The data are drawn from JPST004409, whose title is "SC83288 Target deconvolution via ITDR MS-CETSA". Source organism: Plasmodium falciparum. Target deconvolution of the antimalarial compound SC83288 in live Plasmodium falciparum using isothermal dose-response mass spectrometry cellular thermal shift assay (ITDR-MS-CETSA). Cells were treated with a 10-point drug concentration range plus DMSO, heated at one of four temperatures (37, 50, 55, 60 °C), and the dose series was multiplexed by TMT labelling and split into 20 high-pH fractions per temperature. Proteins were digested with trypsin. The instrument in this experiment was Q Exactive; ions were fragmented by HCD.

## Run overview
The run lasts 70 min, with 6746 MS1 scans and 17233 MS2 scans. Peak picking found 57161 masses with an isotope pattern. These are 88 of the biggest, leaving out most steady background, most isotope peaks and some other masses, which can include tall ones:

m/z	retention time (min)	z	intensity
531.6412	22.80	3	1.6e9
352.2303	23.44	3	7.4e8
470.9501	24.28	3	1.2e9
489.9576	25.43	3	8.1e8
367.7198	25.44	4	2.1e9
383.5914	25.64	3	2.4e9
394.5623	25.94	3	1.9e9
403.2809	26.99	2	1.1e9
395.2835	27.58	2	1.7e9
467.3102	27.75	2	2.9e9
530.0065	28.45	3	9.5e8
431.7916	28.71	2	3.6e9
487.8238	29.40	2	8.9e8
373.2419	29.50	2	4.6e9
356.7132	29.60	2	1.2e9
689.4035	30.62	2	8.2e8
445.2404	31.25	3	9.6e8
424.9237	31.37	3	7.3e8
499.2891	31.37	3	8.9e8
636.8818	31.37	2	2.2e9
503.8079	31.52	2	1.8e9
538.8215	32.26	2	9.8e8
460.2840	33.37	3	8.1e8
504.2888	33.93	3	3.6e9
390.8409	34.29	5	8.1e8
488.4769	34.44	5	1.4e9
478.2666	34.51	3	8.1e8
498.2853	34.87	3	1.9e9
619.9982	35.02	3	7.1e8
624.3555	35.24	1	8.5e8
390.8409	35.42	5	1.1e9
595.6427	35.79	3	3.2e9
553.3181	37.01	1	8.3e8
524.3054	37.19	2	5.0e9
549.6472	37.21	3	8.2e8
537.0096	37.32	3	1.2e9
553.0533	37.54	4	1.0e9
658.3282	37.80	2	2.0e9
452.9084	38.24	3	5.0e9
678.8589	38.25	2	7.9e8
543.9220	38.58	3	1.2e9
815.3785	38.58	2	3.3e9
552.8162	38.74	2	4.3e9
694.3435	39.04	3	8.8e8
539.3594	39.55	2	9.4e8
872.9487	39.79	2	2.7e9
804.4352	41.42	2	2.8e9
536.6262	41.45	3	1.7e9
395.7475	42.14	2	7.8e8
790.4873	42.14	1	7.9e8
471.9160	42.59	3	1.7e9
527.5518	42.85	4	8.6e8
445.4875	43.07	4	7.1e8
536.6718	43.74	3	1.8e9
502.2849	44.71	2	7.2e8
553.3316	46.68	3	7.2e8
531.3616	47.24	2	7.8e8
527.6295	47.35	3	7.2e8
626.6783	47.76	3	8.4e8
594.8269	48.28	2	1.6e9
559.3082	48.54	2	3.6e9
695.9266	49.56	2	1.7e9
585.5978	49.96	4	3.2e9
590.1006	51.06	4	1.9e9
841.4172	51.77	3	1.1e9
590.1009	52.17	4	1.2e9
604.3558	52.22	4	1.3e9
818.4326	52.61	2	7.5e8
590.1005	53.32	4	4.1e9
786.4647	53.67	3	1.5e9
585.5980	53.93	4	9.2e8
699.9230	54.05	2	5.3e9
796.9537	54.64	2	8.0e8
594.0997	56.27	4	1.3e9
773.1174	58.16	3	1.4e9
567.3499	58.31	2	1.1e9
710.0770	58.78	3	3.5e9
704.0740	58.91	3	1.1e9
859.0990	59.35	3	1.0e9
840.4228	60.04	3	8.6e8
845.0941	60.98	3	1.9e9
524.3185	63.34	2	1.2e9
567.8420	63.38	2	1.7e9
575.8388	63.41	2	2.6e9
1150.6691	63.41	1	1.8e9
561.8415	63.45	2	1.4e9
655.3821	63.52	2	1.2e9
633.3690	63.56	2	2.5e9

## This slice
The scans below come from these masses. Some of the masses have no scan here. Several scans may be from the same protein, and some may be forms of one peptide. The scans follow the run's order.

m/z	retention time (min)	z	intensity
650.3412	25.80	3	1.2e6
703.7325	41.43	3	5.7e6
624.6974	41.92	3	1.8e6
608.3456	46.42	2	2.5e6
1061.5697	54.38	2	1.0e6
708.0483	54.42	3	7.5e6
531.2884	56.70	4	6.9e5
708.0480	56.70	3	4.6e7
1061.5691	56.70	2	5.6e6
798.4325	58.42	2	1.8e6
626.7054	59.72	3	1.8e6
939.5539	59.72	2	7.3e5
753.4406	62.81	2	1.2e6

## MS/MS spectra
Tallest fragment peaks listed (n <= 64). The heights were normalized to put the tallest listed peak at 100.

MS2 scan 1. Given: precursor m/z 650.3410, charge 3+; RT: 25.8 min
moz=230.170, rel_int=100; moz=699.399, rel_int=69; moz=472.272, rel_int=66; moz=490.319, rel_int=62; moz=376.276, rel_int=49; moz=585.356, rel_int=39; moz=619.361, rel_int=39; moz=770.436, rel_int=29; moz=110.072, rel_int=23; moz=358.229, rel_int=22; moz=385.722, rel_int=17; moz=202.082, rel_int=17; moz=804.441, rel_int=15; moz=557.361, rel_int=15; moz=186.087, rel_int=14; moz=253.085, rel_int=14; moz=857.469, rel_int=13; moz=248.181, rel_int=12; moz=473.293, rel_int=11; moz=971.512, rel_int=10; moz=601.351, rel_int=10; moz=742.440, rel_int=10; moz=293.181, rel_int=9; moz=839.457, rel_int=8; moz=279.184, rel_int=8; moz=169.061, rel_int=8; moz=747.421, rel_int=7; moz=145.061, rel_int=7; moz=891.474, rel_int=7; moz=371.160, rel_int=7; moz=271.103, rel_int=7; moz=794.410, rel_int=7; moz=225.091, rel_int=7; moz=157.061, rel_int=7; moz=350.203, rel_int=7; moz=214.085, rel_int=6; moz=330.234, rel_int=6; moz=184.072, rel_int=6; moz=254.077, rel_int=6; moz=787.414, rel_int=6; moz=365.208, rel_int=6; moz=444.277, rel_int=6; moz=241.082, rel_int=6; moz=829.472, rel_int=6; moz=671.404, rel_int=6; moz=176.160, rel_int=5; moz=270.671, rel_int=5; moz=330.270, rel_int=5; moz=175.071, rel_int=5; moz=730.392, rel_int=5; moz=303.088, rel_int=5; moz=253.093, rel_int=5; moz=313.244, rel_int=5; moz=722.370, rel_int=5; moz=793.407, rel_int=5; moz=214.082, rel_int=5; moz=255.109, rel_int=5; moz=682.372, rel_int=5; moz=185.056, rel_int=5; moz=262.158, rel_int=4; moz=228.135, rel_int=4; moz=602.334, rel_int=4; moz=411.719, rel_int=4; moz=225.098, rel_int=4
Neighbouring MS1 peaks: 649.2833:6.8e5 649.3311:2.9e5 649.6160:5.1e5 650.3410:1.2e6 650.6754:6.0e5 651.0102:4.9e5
First choice: (tmt)-QNLNASNSSGQENK(tmt) (99%)
Assigned peaks: 376.276 (y1), 490.319 (y2), 619.361 (y3), 747.421 (y4), 804.441 (y5), 891.474 (y6), 358.229 (b1), 472.272 (b2), 585.356 (b3), 699.399 (b4), 770.436 (b5), 857.469 (b6), 971.512 (b7), 473.293 (y2-17), 601.351 (y3-18), 602.334 (y3-17), 730.392 (y4-17), 365.208 (y4-18^2), 787.414 (y5-17), 682.372 (b4-17), 839.457 (b6-18), 330.234 (a1), 444.277 (a2), 557.361 (a3), 671.404 (a4), 742.440 (a5), 829.472 (a6), 145.061 (int(SG)), 157.061 (int(SS-18)), 175.071 (int(SS)), 184.072 (int(SN-18)), 186.087 (int(NA)), 202.082 (int(SN)), 228.135 (int(NL)), 230.170 (intact tag)

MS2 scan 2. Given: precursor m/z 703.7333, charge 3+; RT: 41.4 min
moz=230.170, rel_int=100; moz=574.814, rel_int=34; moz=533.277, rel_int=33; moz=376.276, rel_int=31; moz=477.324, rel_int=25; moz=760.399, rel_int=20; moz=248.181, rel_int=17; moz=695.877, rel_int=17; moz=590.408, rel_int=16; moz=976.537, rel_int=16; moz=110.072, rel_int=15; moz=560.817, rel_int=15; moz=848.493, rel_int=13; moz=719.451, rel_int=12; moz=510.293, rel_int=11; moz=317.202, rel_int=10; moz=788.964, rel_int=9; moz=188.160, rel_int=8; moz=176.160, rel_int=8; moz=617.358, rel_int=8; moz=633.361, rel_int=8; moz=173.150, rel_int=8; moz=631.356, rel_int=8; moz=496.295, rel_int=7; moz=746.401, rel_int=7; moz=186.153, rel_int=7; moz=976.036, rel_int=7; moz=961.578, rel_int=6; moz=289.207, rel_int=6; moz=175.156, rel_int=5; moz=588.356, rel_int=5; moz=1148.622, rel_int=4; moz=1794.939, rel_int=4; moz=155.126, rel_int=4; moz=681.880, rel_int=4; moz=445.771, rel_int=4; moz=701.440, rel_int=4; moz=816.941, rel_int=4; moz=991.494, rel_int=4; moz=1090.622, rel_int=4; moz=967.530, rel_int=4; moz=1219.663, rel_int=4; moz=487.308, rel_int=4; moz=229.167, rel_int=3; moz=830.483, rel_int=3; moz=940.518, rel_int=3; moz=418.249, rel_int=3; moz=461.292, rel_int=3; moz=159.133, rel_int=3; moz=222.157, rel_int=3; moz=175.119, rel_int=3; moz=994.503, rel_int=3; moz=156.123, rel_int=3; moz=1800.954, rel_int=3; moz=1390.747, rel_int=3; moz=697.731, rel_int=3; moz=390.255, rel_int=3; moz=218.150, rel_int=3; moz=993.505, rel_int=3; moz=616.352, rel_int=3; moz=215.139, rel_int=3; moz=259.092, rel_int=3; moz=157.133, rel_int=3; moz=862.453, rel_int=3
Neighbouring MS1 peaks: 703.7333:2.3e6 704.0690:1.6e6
First choice: (tmt)-STDK(tmt)EEIEELTK(tmt) (99%)
Assigned peaks: 376.276 (y1), 477.324 (y2), 590.408 (y3), 719.451 (y4), 848.493 (y5), 961.578 (y6), 1090.622 (y7), 1219.663 (y8), 788.964 (y9^2), 317.202 (b1), 418.249 (b2), 533.277 (b3), 445.771 (b4^2), 510.293 (b5^2), 1148.622 (b6), 574.814 (b6^2), 631.356 (b7^2), 1390.747 (b8), 695.877 (b8^2), 760.399 (b9^2), 816.941 (b10^2), 701.440 (y4-18), 830.483 (y5-18), 289.207 (a1), 390.255 (a2), 697.731 (p-18^3), 215.139 (int(LT)), 259.092 (int(EE)), 487.308 (int(K(tmt)E)), 616.352 (int(K(tmt)EE)), 230.170 (intact tag)

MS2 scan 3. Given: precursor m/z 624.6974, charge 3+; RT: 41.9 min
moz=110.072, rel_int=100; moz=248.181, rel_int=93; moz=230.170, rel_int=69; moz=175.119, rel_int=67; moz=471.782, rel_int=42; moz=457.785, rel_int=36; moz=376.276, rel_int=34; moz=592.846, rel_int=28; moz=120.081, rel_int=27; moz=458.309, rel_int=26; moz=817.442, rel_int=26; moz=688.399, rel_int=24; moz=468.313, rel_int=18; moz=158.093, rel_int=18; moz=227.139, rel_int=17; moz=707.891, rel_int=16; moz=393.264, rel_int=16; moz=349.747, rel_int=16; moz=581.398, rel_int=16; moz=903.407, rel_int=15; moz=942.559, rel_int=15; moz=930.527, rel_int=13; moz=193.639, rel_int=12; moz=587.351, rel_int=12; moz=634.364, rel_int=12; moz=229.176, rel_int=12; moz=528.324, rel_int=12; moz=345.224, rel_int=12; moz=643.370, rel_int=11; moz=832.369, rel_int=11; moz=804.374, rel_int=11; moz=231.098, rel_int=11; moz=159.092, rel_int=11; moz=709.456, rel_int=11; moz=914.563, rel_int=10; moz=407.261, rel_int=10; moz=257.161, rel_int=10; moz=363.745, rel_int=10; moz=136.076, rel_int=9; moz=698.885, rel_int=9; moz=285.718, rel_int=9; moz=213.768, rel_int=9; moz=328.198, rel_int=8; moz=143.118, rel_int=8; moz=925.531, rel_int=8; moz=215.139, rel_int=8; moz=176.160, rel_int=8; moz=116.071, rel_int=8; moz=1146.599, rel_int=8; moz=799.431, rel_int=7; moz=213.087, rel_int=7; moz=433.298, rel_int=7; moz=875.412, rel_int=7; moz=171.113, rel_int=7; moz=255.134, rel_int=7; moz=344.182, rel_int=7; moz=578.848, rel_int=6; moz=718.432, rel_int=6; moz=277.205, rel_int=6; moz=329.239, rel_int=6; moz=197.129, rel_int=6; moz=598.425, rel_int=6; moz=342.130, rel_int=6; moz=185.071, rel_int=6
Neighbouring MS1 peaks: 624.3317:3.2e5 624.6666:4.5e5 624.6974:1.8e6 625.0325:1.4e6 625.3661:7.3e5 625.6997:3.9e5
First choice: (tmt)-RVIQSEIETEIAVR (99%)
Assigned peaks: 175.119 (y1), 345.224 (y3), 458.309 (y4), 587.351 (y5), 688.399 (y6), 817.442 (y7), 930.527 (y8), 1146.599 (y10), 193.639 (b1^2), 598.425 (b3), 363.745 (b4^2), 407.261 (b5^2), 942.559 (b6), 471.782 (b6^2), 528.324 (b7^2), 592.846 (b8^2), 643.370 (b9^2), 707.891 (b10^2), 158.093 (y1-17), 257.161 (y2-17), 328.198 (y3-17), 799.431 (y7-18), 468.313 (b2-17), 581.398 (b3-17), 709.456 (b4-17), 925.531 (b6-17), 634.364 (b9-18^2), 698.885 (b10-18^2), 914.563 (a6), 143.118 (int(AV-28)), 171.113 (int(AV)), 213.087 (int(ET-18)), 231.098 (int(ET)), 344.182 (int(IET)), 230.170 (intact tag)

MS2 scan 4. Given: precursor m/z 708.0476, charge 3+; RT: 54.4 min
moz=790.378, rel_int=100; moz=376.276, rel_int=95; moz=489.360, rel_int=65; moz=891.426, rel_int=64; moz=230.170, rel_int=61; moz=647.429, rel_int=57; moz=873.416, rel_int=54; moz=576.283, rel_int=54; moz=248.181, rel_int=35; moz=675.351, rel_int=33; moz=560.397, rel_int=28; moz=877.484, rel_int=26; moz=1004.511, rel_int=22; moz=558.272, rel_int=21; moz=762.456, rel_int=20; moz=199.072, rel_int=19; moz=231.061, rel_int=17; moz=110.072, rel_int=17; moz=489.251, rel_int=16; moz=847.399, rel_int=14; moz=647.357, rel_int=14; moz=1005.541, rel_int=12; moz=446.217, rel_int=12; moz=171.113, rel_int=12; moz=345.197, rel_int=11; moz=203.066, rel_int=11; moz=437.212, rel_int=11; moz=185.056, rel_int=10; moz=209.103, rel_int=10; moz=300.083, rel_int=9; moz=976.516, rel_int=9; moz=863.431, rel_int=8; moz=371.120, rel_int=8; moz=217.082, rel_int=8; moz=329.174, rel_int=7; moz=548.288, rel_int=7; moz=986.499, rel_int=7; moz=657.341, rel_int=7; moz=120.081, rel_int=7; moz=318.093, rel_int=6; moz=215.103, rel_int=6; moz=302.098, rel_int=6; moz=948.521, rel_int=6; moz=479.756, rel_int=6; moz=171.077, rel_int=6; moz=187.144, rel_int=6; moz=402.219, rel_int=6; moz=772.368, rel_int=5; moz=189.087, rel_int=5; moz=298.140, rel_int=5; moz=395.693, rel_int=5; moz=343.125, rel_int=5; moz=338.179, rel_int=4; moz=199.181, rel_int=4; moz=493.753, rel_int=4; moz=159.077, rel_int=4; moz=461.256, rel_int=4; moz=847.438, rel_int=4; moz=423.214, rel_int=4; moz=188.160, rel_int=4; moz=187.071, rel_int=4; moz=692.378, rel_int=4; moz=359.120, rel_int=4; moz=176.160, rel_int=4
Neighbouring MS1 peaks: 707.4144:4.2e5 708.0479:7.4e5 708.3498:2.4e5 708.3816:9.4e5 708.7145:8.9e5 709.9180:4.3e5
First choice: (tmt)-N(deam)GSSVDTLLGAN(deam)DSALK(tmt) (99%)
Assigned peaks: 376.276 (y1), 489.360 (y2), 560.397 (y3), 647.429 (y4), 762.456 (y5), 877.484 (y6), 948.521 (y7), 1005.541 (y8), 345.197 (b1), 402.219 (b2), 489.251 (b3), 576.283 (b4), 675.351 (b5), 790.378 (b6), 891.426 (b7), 1004.511 (b8), 558.272 (b4-18), 657.341 (b5-18), 772.368 (b6-18), 873.416 (b7-18), 986.499 (b8-18), 461.256 (a3), 548.288 (a4), 647.357 (a5), 863.431 (a7), 976.516 (a8), 159.077 (int(SA)), 171.113 (int(LG)), 185.056 (int(DS-18)), 187.071 (int(AN(deam))), 189.087 (int(DT-28)), 199.072 (int(DT-18)), 203.066 (int(DS)), 215.103 (int(VD)), 217.082 (int(DT)), 231.061 (int(N(deam)D)), 300.083 (int(N(deam)DS-18)), 302.098 (int(AN(deam)D)), 318.093 (int(N(deam)DS)), 359.120 (int(GAN(deam)D)), 230.170 (intact tag)

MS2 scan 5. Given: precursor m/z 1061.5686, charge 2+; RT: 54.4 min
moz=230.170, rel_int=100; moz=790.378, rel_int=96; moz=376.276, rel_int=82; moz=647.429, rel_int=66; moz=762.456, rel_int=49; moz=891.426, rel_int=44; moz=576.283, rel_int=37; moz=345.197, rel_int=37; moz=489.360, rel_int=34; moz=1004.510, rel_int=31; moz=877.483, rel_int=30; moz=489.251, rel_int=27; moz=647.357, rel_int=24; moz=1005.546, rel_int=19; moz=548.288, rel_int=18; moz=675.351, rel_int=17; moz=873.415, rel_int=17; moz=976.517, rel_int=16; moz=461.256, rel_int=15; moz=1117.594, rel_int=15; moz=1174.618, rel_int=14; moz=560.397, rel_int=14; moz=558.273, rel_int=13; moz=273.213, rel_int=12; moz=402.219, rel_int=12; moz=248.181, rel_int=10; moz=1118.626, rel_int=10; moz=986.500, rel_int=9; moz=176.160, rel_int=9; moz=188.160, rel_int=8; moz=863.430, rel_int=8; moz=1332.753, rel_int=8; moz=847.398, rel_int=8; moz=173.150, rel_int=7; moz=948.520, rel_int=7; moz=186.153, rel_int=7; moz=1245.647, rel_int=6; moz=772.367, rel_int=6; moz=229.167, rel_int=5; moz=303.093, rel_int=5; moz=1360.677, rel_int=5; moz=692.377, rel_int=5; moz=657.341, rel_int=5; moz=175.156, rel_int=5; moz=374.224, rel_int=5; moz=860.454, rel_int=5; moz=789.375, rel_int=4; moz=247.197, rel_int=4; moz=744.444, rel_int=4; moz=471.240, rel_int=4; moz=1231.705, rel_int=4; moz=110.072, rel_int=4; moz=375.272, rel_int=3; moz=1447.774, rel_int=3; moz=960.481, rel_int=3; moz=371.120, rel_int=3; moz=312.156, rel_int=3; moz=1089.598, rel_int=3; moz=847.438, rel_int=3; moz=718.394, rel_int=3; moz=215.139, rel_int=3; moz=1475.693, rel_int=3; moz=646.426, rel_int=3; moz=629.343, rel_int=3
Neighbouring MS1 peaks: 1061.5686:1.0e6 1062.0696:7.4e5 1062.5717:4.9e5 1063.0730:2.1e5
The same neutral mass as scan 4, in a different charge state and at about the same time. Recurring here: that scan's y1, y2, y3, y4, y5, y6, y7 and y8.
First choice: (tmt)-N(deam)GSSVDTLLGAN(deam)DSALK(tmt) (99%)
Assigned peaks: 376.276 (y1), 489.360 (y2), 560.397 (y3), 647.429 (y4), 762.456 (y5), 877.483 (y6), 948.520 (y7), 1005.546 (y8), 1118.626 (y9), 1231.705 (y10), 1332.753 (y11), 1447.774 (y12), 345.197 (b1), 402.219 (b2), 489.251 (b3), 576.283 (b4), 675.351 (b5), 790.378 (b6), 891.426 (b7), 1004.510 (b8), 1117.594 (b9), 1174.618 (b10), 1245.647 (b11), 1360.677 (b12), 1475.693 (b13), 744.444 (y5-18), 860.454 (y6-17), 471.240 (b3-18), 558.273 (b4-18), 657.341 (b5-18), 772.367 (b6-18), 873.415 (b7-18), 986.500 (b8-18), 374.224 (a2), 461.256 (a3), 548.288 (a4), 647.357 (a5), 863.430 (a7), 976.517 (a8), 1089.598 (a9), 215.139 (int(TL)), 230.170 (intact tag)

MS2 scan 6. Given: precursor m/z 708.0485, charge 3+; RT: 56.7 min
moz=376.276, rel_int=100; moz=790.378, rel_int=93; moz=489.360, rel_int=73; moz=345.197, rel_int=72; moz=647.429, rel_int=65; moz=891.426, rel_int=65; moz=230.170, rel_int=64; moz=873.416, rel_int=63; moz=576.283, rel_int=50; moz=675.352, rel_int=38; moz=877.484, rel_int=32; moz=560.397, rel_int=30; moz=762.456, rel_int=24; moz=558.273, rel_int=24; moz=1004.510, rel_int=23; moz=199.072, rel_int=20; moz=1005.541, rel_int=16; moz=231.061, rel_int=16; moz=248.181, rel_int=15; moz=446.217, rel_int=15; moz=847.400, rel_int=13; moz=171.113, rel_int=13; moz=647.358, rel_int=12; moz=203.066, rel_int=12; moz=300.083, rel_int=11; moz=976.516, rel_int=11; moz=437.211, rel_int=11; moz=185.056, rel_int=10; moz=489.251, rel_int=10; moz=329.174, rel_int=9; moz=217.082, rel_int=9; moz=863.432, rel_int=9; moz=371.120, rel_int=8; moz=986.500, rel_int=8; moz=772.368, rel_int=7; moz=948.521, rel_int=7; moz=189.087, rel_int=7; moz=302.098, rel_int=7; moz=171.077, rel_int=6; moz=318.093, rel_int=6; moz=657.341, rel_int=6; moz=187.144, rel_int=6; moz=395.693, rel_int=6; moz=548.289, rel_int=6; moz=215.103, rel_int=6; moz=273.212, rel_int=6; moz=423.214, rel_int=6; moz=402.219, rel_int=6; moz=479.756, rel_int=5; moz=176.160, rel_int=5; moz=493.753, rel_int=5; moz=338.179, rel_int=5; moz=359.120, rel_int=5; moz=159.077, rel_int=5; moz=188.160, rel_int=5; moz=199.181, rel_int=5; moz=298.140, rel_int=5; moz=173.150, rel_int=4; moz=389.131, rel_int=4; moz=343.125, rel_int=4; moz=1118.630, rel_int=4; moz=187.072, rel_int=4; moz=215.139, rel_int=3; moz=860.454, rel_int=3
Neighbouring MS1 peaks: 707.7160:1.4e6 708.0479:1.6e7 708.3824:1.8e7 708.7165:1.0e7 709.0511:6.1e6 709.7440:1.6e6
The same neutral mass as scan 5, at another charge, but 2 min later. Shared peaks include that scan's y2, y3, y4, y5, y6, y7, y8 and y9.
First choice: (tmt)-N(deam)GSSVDTLLGAN(deam)DSALK(tmt) (99%)
Assigned peaks: 376.276 (y1), 489.360 (y2), 560.397 (y3), 647.429 (y4), 762.456 (y5), 877.484 (y6), 948.521 (y7), 1005.541 (y8), 1118.630 (y9), 345.197 (b1), 402.219 (b2), 489.251 (b3), 576.283 (b4), 675.352 (b5), 790.378 (b6), 891.426 (b7), 1004.510 (b8), 860.454 (y6-17), 558.273 (b4-18), 657.341 (b5-18), 772.368 (b6-18), 873.416 (b7-18), 986.500 (b8-18), 548.289 (a4), 647.358 (a5), 863.432 (a7), 976.516 (a8), 159.077 (int(SA)), 171.113 (int(LG)), 185.056 (int(DS-18)), 187.072 (int(AN(deam))), 187.144 (int(TL-28)), 189.087 (int(DT-28)), 199.072 (int(DT-18)), 203.066 (int(DS)), 215.103 (int(VD)), 215.139 (int(TL)), 217.082 (int(DT)), 231.061 (int(N(deam)D)), 300.083 (int(N(deam)DS-18)), 302.098 (int(AN(deam)D)), 318.093 (int(N(deam)DS)), 359.120 (int(GAN(deam)D)), 389.131 (int(AN(deam)DS)), 230.170 (intact tag)

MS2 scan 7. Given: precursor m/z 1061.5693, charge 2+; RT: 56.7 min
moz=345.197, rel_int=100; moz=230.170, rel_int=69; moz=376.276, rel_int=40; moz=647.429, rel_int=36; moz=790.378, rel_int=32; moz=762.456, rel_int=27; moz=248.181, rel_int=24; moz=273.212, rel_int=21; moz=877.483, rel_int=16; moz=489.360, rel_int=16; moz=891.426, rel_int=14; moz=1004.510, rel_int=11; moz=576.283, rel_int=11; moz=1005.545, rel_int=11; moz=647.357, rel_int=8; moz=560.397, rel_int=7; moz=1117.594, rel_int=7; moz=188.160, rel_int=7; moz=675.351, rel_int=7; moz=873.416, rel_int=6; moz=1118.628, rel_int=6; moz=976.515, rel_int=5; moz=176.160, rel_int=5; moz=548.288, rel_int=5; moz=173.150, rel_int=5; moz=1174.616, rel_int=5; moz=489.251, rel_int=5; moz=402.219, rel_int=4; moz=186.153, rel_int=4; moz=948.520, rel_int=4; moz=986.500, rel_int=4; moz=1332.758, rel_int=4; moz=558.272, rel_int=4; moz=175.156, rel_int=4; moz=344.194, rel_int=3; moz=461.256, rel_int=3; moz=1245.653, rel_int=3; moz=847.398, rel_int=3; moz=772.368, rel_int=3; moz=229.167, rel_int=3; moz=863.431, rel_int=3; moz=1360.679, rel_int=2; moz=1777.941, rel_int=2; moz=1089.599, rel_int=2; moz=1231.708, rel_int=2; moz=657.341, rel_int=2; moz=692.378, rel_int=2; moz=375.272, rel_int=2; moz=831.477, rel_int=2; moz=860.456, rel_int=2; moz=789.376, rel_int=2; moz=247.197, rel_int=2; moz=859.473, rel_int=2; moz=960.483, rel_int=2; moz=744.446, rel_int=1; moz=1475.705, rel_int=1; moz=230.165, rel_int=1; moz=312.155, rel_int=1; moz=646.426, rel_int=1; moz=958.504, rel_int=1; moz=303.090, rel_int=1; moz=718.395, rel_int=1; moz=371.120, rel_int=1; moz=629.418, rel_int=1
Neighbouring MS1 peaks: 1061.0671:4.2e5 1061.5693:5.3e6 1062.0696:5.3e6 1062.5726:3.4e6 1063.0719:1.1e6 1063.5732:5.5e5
The same neutral mass as scan 6, in a different charge state and at about the same time. Shared peaks include scan 6's y2, y3, y4, y5, y6, y7, y8 and y9.
First choice: (tmt)-N(deam)GSSVDTLLGAN(deam)DSALK(tmt) (99%)
Assigned peaks: 376.276 (y1), 489.360 (y2), 560.397 (y3), 647.429 (y4), 762.456 (y5), 877.483 (y6), 948.520 (y7), 1005.545 (y8), 1118.628 (y9), 1231.708 (y10), 1332.758 (y11), 1777.941 (y16), 345.197 (b1), 402.219 (b2), 489.251 (b3), 576.283 (b4), 675.351 (b5), 790.378 (b6), 891.426 (b7), 1004.510 (b8), 1117.594 (b9), 1174.616 (b10), 1245.653 (b11), 1360.679 (b12), 1475.705 (b13), 629.418 (y4-18), 744.446 (y5-18), 859.473 (y6-18), 860.456 (y6-17), 558.272 (b4-18), 657.341 (b5-18), 772.368 (b6-18), 873.416 (b7-18), 986.500 (b8-18), 461.256 (a3), 548.288 (a4), 647.357 (a5), 863.431 (a7), 976.515 (a8), 1089.599 (a9), 230.170 (intact tag)

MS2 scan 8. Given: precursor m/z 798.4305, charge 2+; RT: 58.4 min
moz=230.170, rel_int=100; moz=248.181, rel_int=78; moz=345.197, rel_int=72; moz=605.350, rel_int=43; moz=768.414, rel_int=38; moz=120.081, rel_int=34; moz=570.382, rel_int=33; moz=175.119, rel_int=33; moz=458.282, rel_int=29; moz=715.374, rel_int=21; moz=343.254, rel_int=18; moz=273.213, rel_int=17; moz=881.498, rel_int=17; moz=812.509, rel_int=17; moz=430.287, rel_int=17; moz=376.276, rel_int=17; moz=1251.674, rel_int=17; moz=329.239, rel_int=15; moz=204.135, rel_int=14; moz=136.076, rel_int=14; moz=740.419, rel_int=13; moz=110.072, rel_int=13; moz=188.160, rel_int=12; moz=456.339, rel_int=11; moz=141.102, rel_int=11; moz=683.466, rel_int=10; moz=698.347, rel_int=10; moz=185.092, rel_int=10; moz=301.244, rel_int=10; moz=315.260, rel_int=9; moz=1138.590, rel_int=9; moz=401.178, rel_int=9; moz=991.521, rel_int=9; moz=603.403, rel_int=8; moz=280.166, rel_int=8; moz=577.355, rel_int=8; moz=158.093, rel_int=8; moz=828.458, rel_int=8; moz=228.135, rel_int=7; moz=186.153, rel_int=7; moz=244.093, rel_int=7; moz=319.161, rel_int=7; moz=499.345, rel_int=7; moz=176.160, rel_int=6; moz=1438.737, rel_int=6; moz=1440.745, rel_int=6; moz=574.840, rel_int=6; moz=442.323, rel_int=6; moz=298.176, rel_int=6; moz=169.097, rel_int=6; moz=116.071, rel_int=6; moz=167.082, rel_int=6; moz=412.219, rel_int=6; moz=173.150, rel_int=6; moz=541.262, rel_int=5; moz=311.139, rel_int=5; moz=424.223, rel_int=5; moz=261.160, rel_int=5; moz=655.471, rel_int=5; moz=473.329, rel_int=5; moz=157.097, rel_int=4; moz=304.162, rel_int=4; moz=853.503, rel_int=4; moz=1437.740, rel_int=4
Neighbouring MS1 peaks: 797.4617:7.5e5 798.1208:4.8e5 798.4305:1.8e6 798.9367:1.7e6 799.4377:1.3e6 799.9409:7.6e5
First choice: (tmt)-DIFYLPSLNER (90%)
Assigned peaks: 175.119 (y1), 304.162 (y2), 715.374 (y6), 828.458 (y7), 991.521 (y8), 1138.590 (y9), 1251.674 (y10), 345.197 (b1), 458.282 (b2), 605.350 (b3), 768.414 (b4), 881.498 (b5), 158.093 (y1-17), 401.178 (y3-17), 698.347 (y6-17), 430.287 (a2), 577.355 (a3), 740.419 (a4), 853.503 (a5), 157.097 (int(PS-28)), 167.082 (int(PS-18)), 185.092 (int(PS)), 228.135 (int(LN)), 244.093 (int(NE)), 261.160 (int(IF)), 280.166 (int(LPS-18)), 298.176 (int(LPS)), 311.139 (int(FY)), 412.219 (int(PSLN)), 424.223 (int(IFY)), 541.262 (int(PSLNE)), 120.081 (immonium F), 136.076 (immonium Y), 230.170 (intact tag)

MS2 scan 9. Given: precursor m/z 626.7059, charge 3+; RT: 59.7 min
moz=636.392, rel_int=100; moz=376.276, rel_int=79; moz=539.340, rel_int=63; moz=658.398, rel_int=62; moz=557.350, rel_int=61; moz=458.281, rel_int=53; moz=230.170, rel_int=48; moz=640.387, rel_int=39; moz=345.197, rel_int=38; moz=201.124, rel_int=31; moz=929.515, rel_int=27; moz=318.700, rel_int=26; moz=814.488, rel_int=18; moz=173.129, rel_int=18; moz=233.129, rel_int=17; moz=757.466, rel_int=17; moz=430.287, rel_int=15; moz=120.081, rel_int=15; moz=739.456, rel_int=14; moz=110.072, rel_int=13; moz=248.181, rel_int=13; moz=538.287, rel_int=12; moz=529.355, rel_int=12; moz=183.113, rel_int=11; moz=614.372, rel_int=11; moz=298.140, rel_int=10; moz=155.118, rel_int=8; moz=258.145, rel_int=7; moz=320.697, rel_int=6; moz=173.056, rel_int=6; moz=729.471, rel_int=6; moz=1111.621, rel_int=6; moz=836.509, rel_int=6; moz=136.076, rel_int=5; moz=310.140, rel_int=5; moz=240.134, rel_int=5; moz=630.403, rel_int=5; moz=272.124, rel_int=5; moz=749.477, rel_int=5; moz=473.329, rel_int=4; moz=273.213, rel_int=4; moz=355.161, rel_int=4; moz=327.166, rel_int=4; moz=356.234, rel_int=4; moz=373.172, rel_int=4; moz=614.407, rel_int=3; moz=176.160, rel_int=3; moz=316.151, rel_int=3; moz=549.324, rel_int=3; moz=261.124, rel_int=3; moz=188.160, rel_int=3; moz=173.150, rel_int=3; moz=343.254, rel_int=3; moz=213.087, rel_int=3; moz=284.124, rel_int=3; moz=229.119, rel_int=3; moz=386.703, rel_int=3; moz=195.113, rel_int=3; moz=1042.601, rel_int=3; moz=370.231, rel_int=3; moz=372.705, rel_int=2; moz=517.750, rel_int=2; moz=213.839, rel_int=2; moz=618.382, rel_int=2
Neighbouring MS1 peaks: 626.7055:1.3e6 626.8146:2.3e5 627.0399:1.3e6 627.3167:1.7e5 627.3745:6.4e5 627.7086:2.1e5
First choice: (tmt)-DVISLGDLSLPYK(tmt) (80%); or (tmt)-DLVTVGNLSLPYK(tmt) with an M+1 precursor (15%)
More than one sequence is compatible with the scan.
Assigned peaks for the first candidate: 376.276 (y1), 539.340 (y2), 636.392 (y3), 318.700 (y3^2), 749.477 (y4), 836.509 (y5), 345.197 (b1), 557.350 (b3), 757.466 (b5), 814.488 (b6), 929.515 (b7), 1042.601 (b8), 618.382 (y3-18), 739.456 (b5-18), 1111.621 (b9-18), 529.355 (a3), 729.471 (a5), 173.056 (int(GD)), 173.129 (int(IS-28)), 183.113 (int(IS-18)), 201.124 (int(IS)), 229.119 (int(DL)), 233.129 (int(PY-28)), 240.134 (int(SLG-18)), 258.145 (int(SLG)), 261.124 (int(PY)), 298.140 (int(DLS-18)), 316.151 (int(DLS)), 373.172 (int(SLGD)), 136.076 (immonium Y), 230.170 (intact tag)

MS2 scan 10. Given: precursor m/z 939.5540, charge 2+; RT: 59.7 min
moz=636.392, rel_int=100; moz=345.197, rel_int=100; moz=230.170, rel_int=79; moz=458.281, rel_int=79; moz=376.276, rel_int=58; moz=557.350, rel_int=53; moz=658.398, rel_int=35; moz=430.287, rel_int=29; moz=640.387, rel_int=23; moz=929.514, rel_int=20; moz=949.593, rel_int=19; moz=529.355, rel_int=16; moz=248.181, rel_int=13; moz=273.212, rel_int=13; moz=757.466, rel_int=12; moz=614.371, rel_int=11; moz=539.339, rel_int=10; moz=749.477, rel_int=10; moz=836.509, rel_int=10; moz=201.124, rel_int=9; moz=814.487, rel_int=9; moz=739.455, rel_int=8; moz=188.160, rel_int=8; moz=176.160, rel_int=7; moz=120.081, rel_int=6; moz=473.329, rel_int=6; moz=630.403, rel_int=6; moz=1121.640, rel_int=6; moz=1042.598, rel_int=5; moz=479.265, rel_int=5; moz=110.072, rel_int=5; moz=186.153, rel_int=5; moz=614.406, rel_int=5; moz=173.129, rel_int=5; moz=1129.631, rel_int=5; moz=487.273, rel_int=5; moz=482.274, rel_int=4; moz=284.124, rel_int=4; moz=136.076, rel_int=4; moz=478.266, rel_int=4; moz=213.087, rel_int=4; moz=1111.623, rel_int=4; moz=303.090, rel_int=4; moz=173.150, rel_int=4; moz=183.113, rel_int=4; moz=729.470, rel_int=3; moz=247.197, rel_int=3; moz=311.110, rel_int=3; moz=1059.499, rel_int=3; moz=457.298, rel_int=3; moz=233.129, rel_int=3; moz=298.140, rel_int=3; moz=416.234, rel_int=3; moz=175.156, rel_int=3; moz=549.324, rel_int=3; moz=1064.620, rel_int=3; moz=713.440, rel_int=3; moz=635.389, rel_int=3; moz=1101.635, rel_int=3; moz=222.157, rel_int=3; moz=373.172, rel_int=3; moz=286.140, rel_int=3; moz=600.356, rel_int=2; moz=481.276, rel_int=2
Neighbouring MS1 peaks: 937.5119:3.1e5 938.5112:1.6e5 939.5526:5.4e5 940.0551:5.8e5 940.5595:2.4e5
First choice: (tmt)-DVISLGDLSLPYK(tmt) (90%); or (tmt)-DIVSLGDLSLPYK(tmt) (5%)
The peaks leave doubt about the order of one residue pair.
Assigned peaks for the first candidate: 376.276 (y1), 539.339 (y2), 636.392 (y3), 749.477 (y4), 836.509 (y5), 949.593 (y6), 1064.620 (y7), 1121.640 (y8), 345.197 (b1), 557.350 (b3), 757.466 (b5), 814.487 (b6), 929.514 (b7), 1042.598 (b8), 1129.631 (b9), 739.455 (b5-18), 1111.623 (b9-18), 529.355 (a3), 729.470 (a5), 1101.635 (a9), 173.129 (int(IS-28)), 183.113 (int(IS-18)), 201.124 (int(IS)), 286.140 (int(LGD)), 373.172 (int(SLGD)), 136.076 (immonium Y), 230.170 (intact tag)

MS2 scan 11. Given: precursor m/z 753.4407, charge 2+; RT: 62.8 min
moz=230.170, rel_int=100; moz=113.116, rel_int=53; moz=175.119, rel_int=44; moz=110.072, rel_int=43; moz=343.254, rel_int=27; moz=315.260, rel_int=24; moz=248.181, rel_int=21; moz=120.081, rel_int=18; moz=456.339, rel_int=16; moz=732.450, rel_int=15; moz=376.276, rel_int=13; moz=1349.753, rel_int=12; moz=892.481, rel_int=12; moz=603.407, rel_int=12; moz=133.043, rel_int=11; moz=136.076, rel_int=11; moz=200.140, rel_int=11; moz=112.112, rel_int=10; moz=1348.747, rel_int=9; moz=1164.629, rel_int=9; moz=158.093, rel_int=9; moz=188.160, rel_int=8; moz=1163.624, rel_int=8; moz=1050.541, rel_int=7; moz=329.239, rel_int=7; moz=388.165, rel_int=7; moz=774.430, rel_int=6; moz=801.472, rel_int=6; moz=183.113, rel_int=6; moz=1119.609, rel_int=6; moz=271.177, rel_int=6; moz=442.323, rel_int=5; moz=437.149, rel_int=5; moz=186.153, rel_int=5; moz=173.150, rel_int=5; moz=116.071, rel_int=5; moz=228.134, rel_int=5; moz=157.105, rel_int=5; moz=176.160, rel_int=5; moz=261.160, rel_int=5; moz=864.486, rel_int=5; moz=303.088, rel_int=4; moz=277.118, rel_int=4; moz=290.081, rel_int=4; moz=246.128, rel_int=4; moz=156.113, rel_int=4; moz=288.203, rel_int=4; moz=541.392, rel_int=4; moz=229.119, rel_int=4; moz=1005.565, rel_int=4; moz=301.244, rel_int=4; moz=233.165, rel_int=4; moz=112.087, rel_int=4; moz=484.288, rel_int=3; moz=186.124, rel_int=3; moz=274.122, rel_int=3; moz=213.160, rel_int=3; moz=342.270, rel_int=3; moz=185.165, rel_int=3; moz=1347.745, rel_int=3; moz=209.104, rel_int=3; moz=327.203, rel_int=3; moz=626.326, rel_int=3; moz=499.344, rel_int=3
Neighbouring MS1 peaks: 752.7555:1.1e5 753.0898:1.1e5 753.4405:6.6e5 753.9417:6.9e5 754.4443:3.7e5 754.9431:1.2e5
First choice: (tmt)-ILFEC(cam)LNVLR (99%)
Assigned peaks: 175.119 (y1), 288.203 (y2), 774.430 (y6), 1050.541 (y8), 1163.624 (y9), 343.254 (b1), 456.339 (b2), 603.407 (b3), 732.450 (b4), 892.481 (b5), 1005.565 (b6), 1119.609 (b7), 158.093 (y1-17), 271.177 (y2-17), 484.288 (y4-17), 315.260 (a1), 864.486 (a5), 327.203 (int(LNV)), 388.165 (int(C(cam)LN)), 437.149 (int(FEC(cam))), 112.087 (immonium R-17), 120.081 (immonium F), 133.043 (immonium C(cam)), 230.170 (intact tag), 1164.629 (y9+i)

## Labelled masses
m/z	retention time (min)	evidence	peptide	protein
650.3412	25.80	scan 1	(tmt)-QNLNASNSSGQENK(tmt)	50S ribosomal protein L12, apicoplast, putative (Q8I3L9)
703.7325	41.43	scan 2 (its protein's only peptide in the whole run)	(tmt)-STDK(tmt)EEIEELTK(tmt)	CST complex subunit STN1 (Q8II42) (rests on one peptide)
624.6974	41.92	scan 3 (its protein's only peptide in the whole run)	(tmt)-RVIQSEIETEIAVR	Chaperone protein ClpB1 (Q8IB03) (rests on one peptide)
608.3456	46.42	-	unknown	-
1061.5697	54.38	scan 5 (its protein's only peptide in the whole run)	(tmt)-N(deam)GSSVDTLLGAN(deam)DSALK(tmt)	TRX1 (rests on one peptide)
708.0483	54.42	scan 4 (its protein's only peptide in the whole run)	(tmt)-N(deam)GSSVDTLLGAN(deam)DSALK(tmt)	TRX1 (rests on one peptide)
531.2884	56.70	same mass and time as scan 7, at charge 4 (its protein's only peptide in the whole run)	(tmt)-N(deam)GSSVDTLLGAN(deam)DSALK(tmt)	TRX1 (rests on one peptide)
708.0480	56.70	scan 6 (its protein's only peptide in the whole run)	(tmt)-N(deam)GSSVDTLLGAN(deam)DSALK(tmt)	TRX1 (rests on one peptide)
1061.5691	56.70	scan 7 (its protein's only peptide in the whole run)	(tmt)-N(deam)GSSVDTLLGAN(deam)DSALK(tmt)	TRX1 (rests on one peptide)
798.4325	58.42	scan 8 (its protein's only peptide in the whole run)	(tmt)-DIFYLPSLNER	dhfs-fpgs (rests on one peptide)
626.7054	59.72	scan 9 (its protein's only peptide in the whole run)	(tmt)-DVISLGDLSLPYK(tmt) (uncertain)	PMIV, if the peptide is right (rests on one peptide)
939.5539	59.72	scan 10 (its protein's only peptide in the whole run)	(tmt)-DVISLGDLSLPYK(tmt)	PMIV (rests on one peptide)
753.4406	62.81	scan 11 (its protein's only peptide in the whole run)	(tmt)-ILFEC(cam)LNVLR	non-specific serine/threonine protein kinase (Q25759) (rests on one peptide)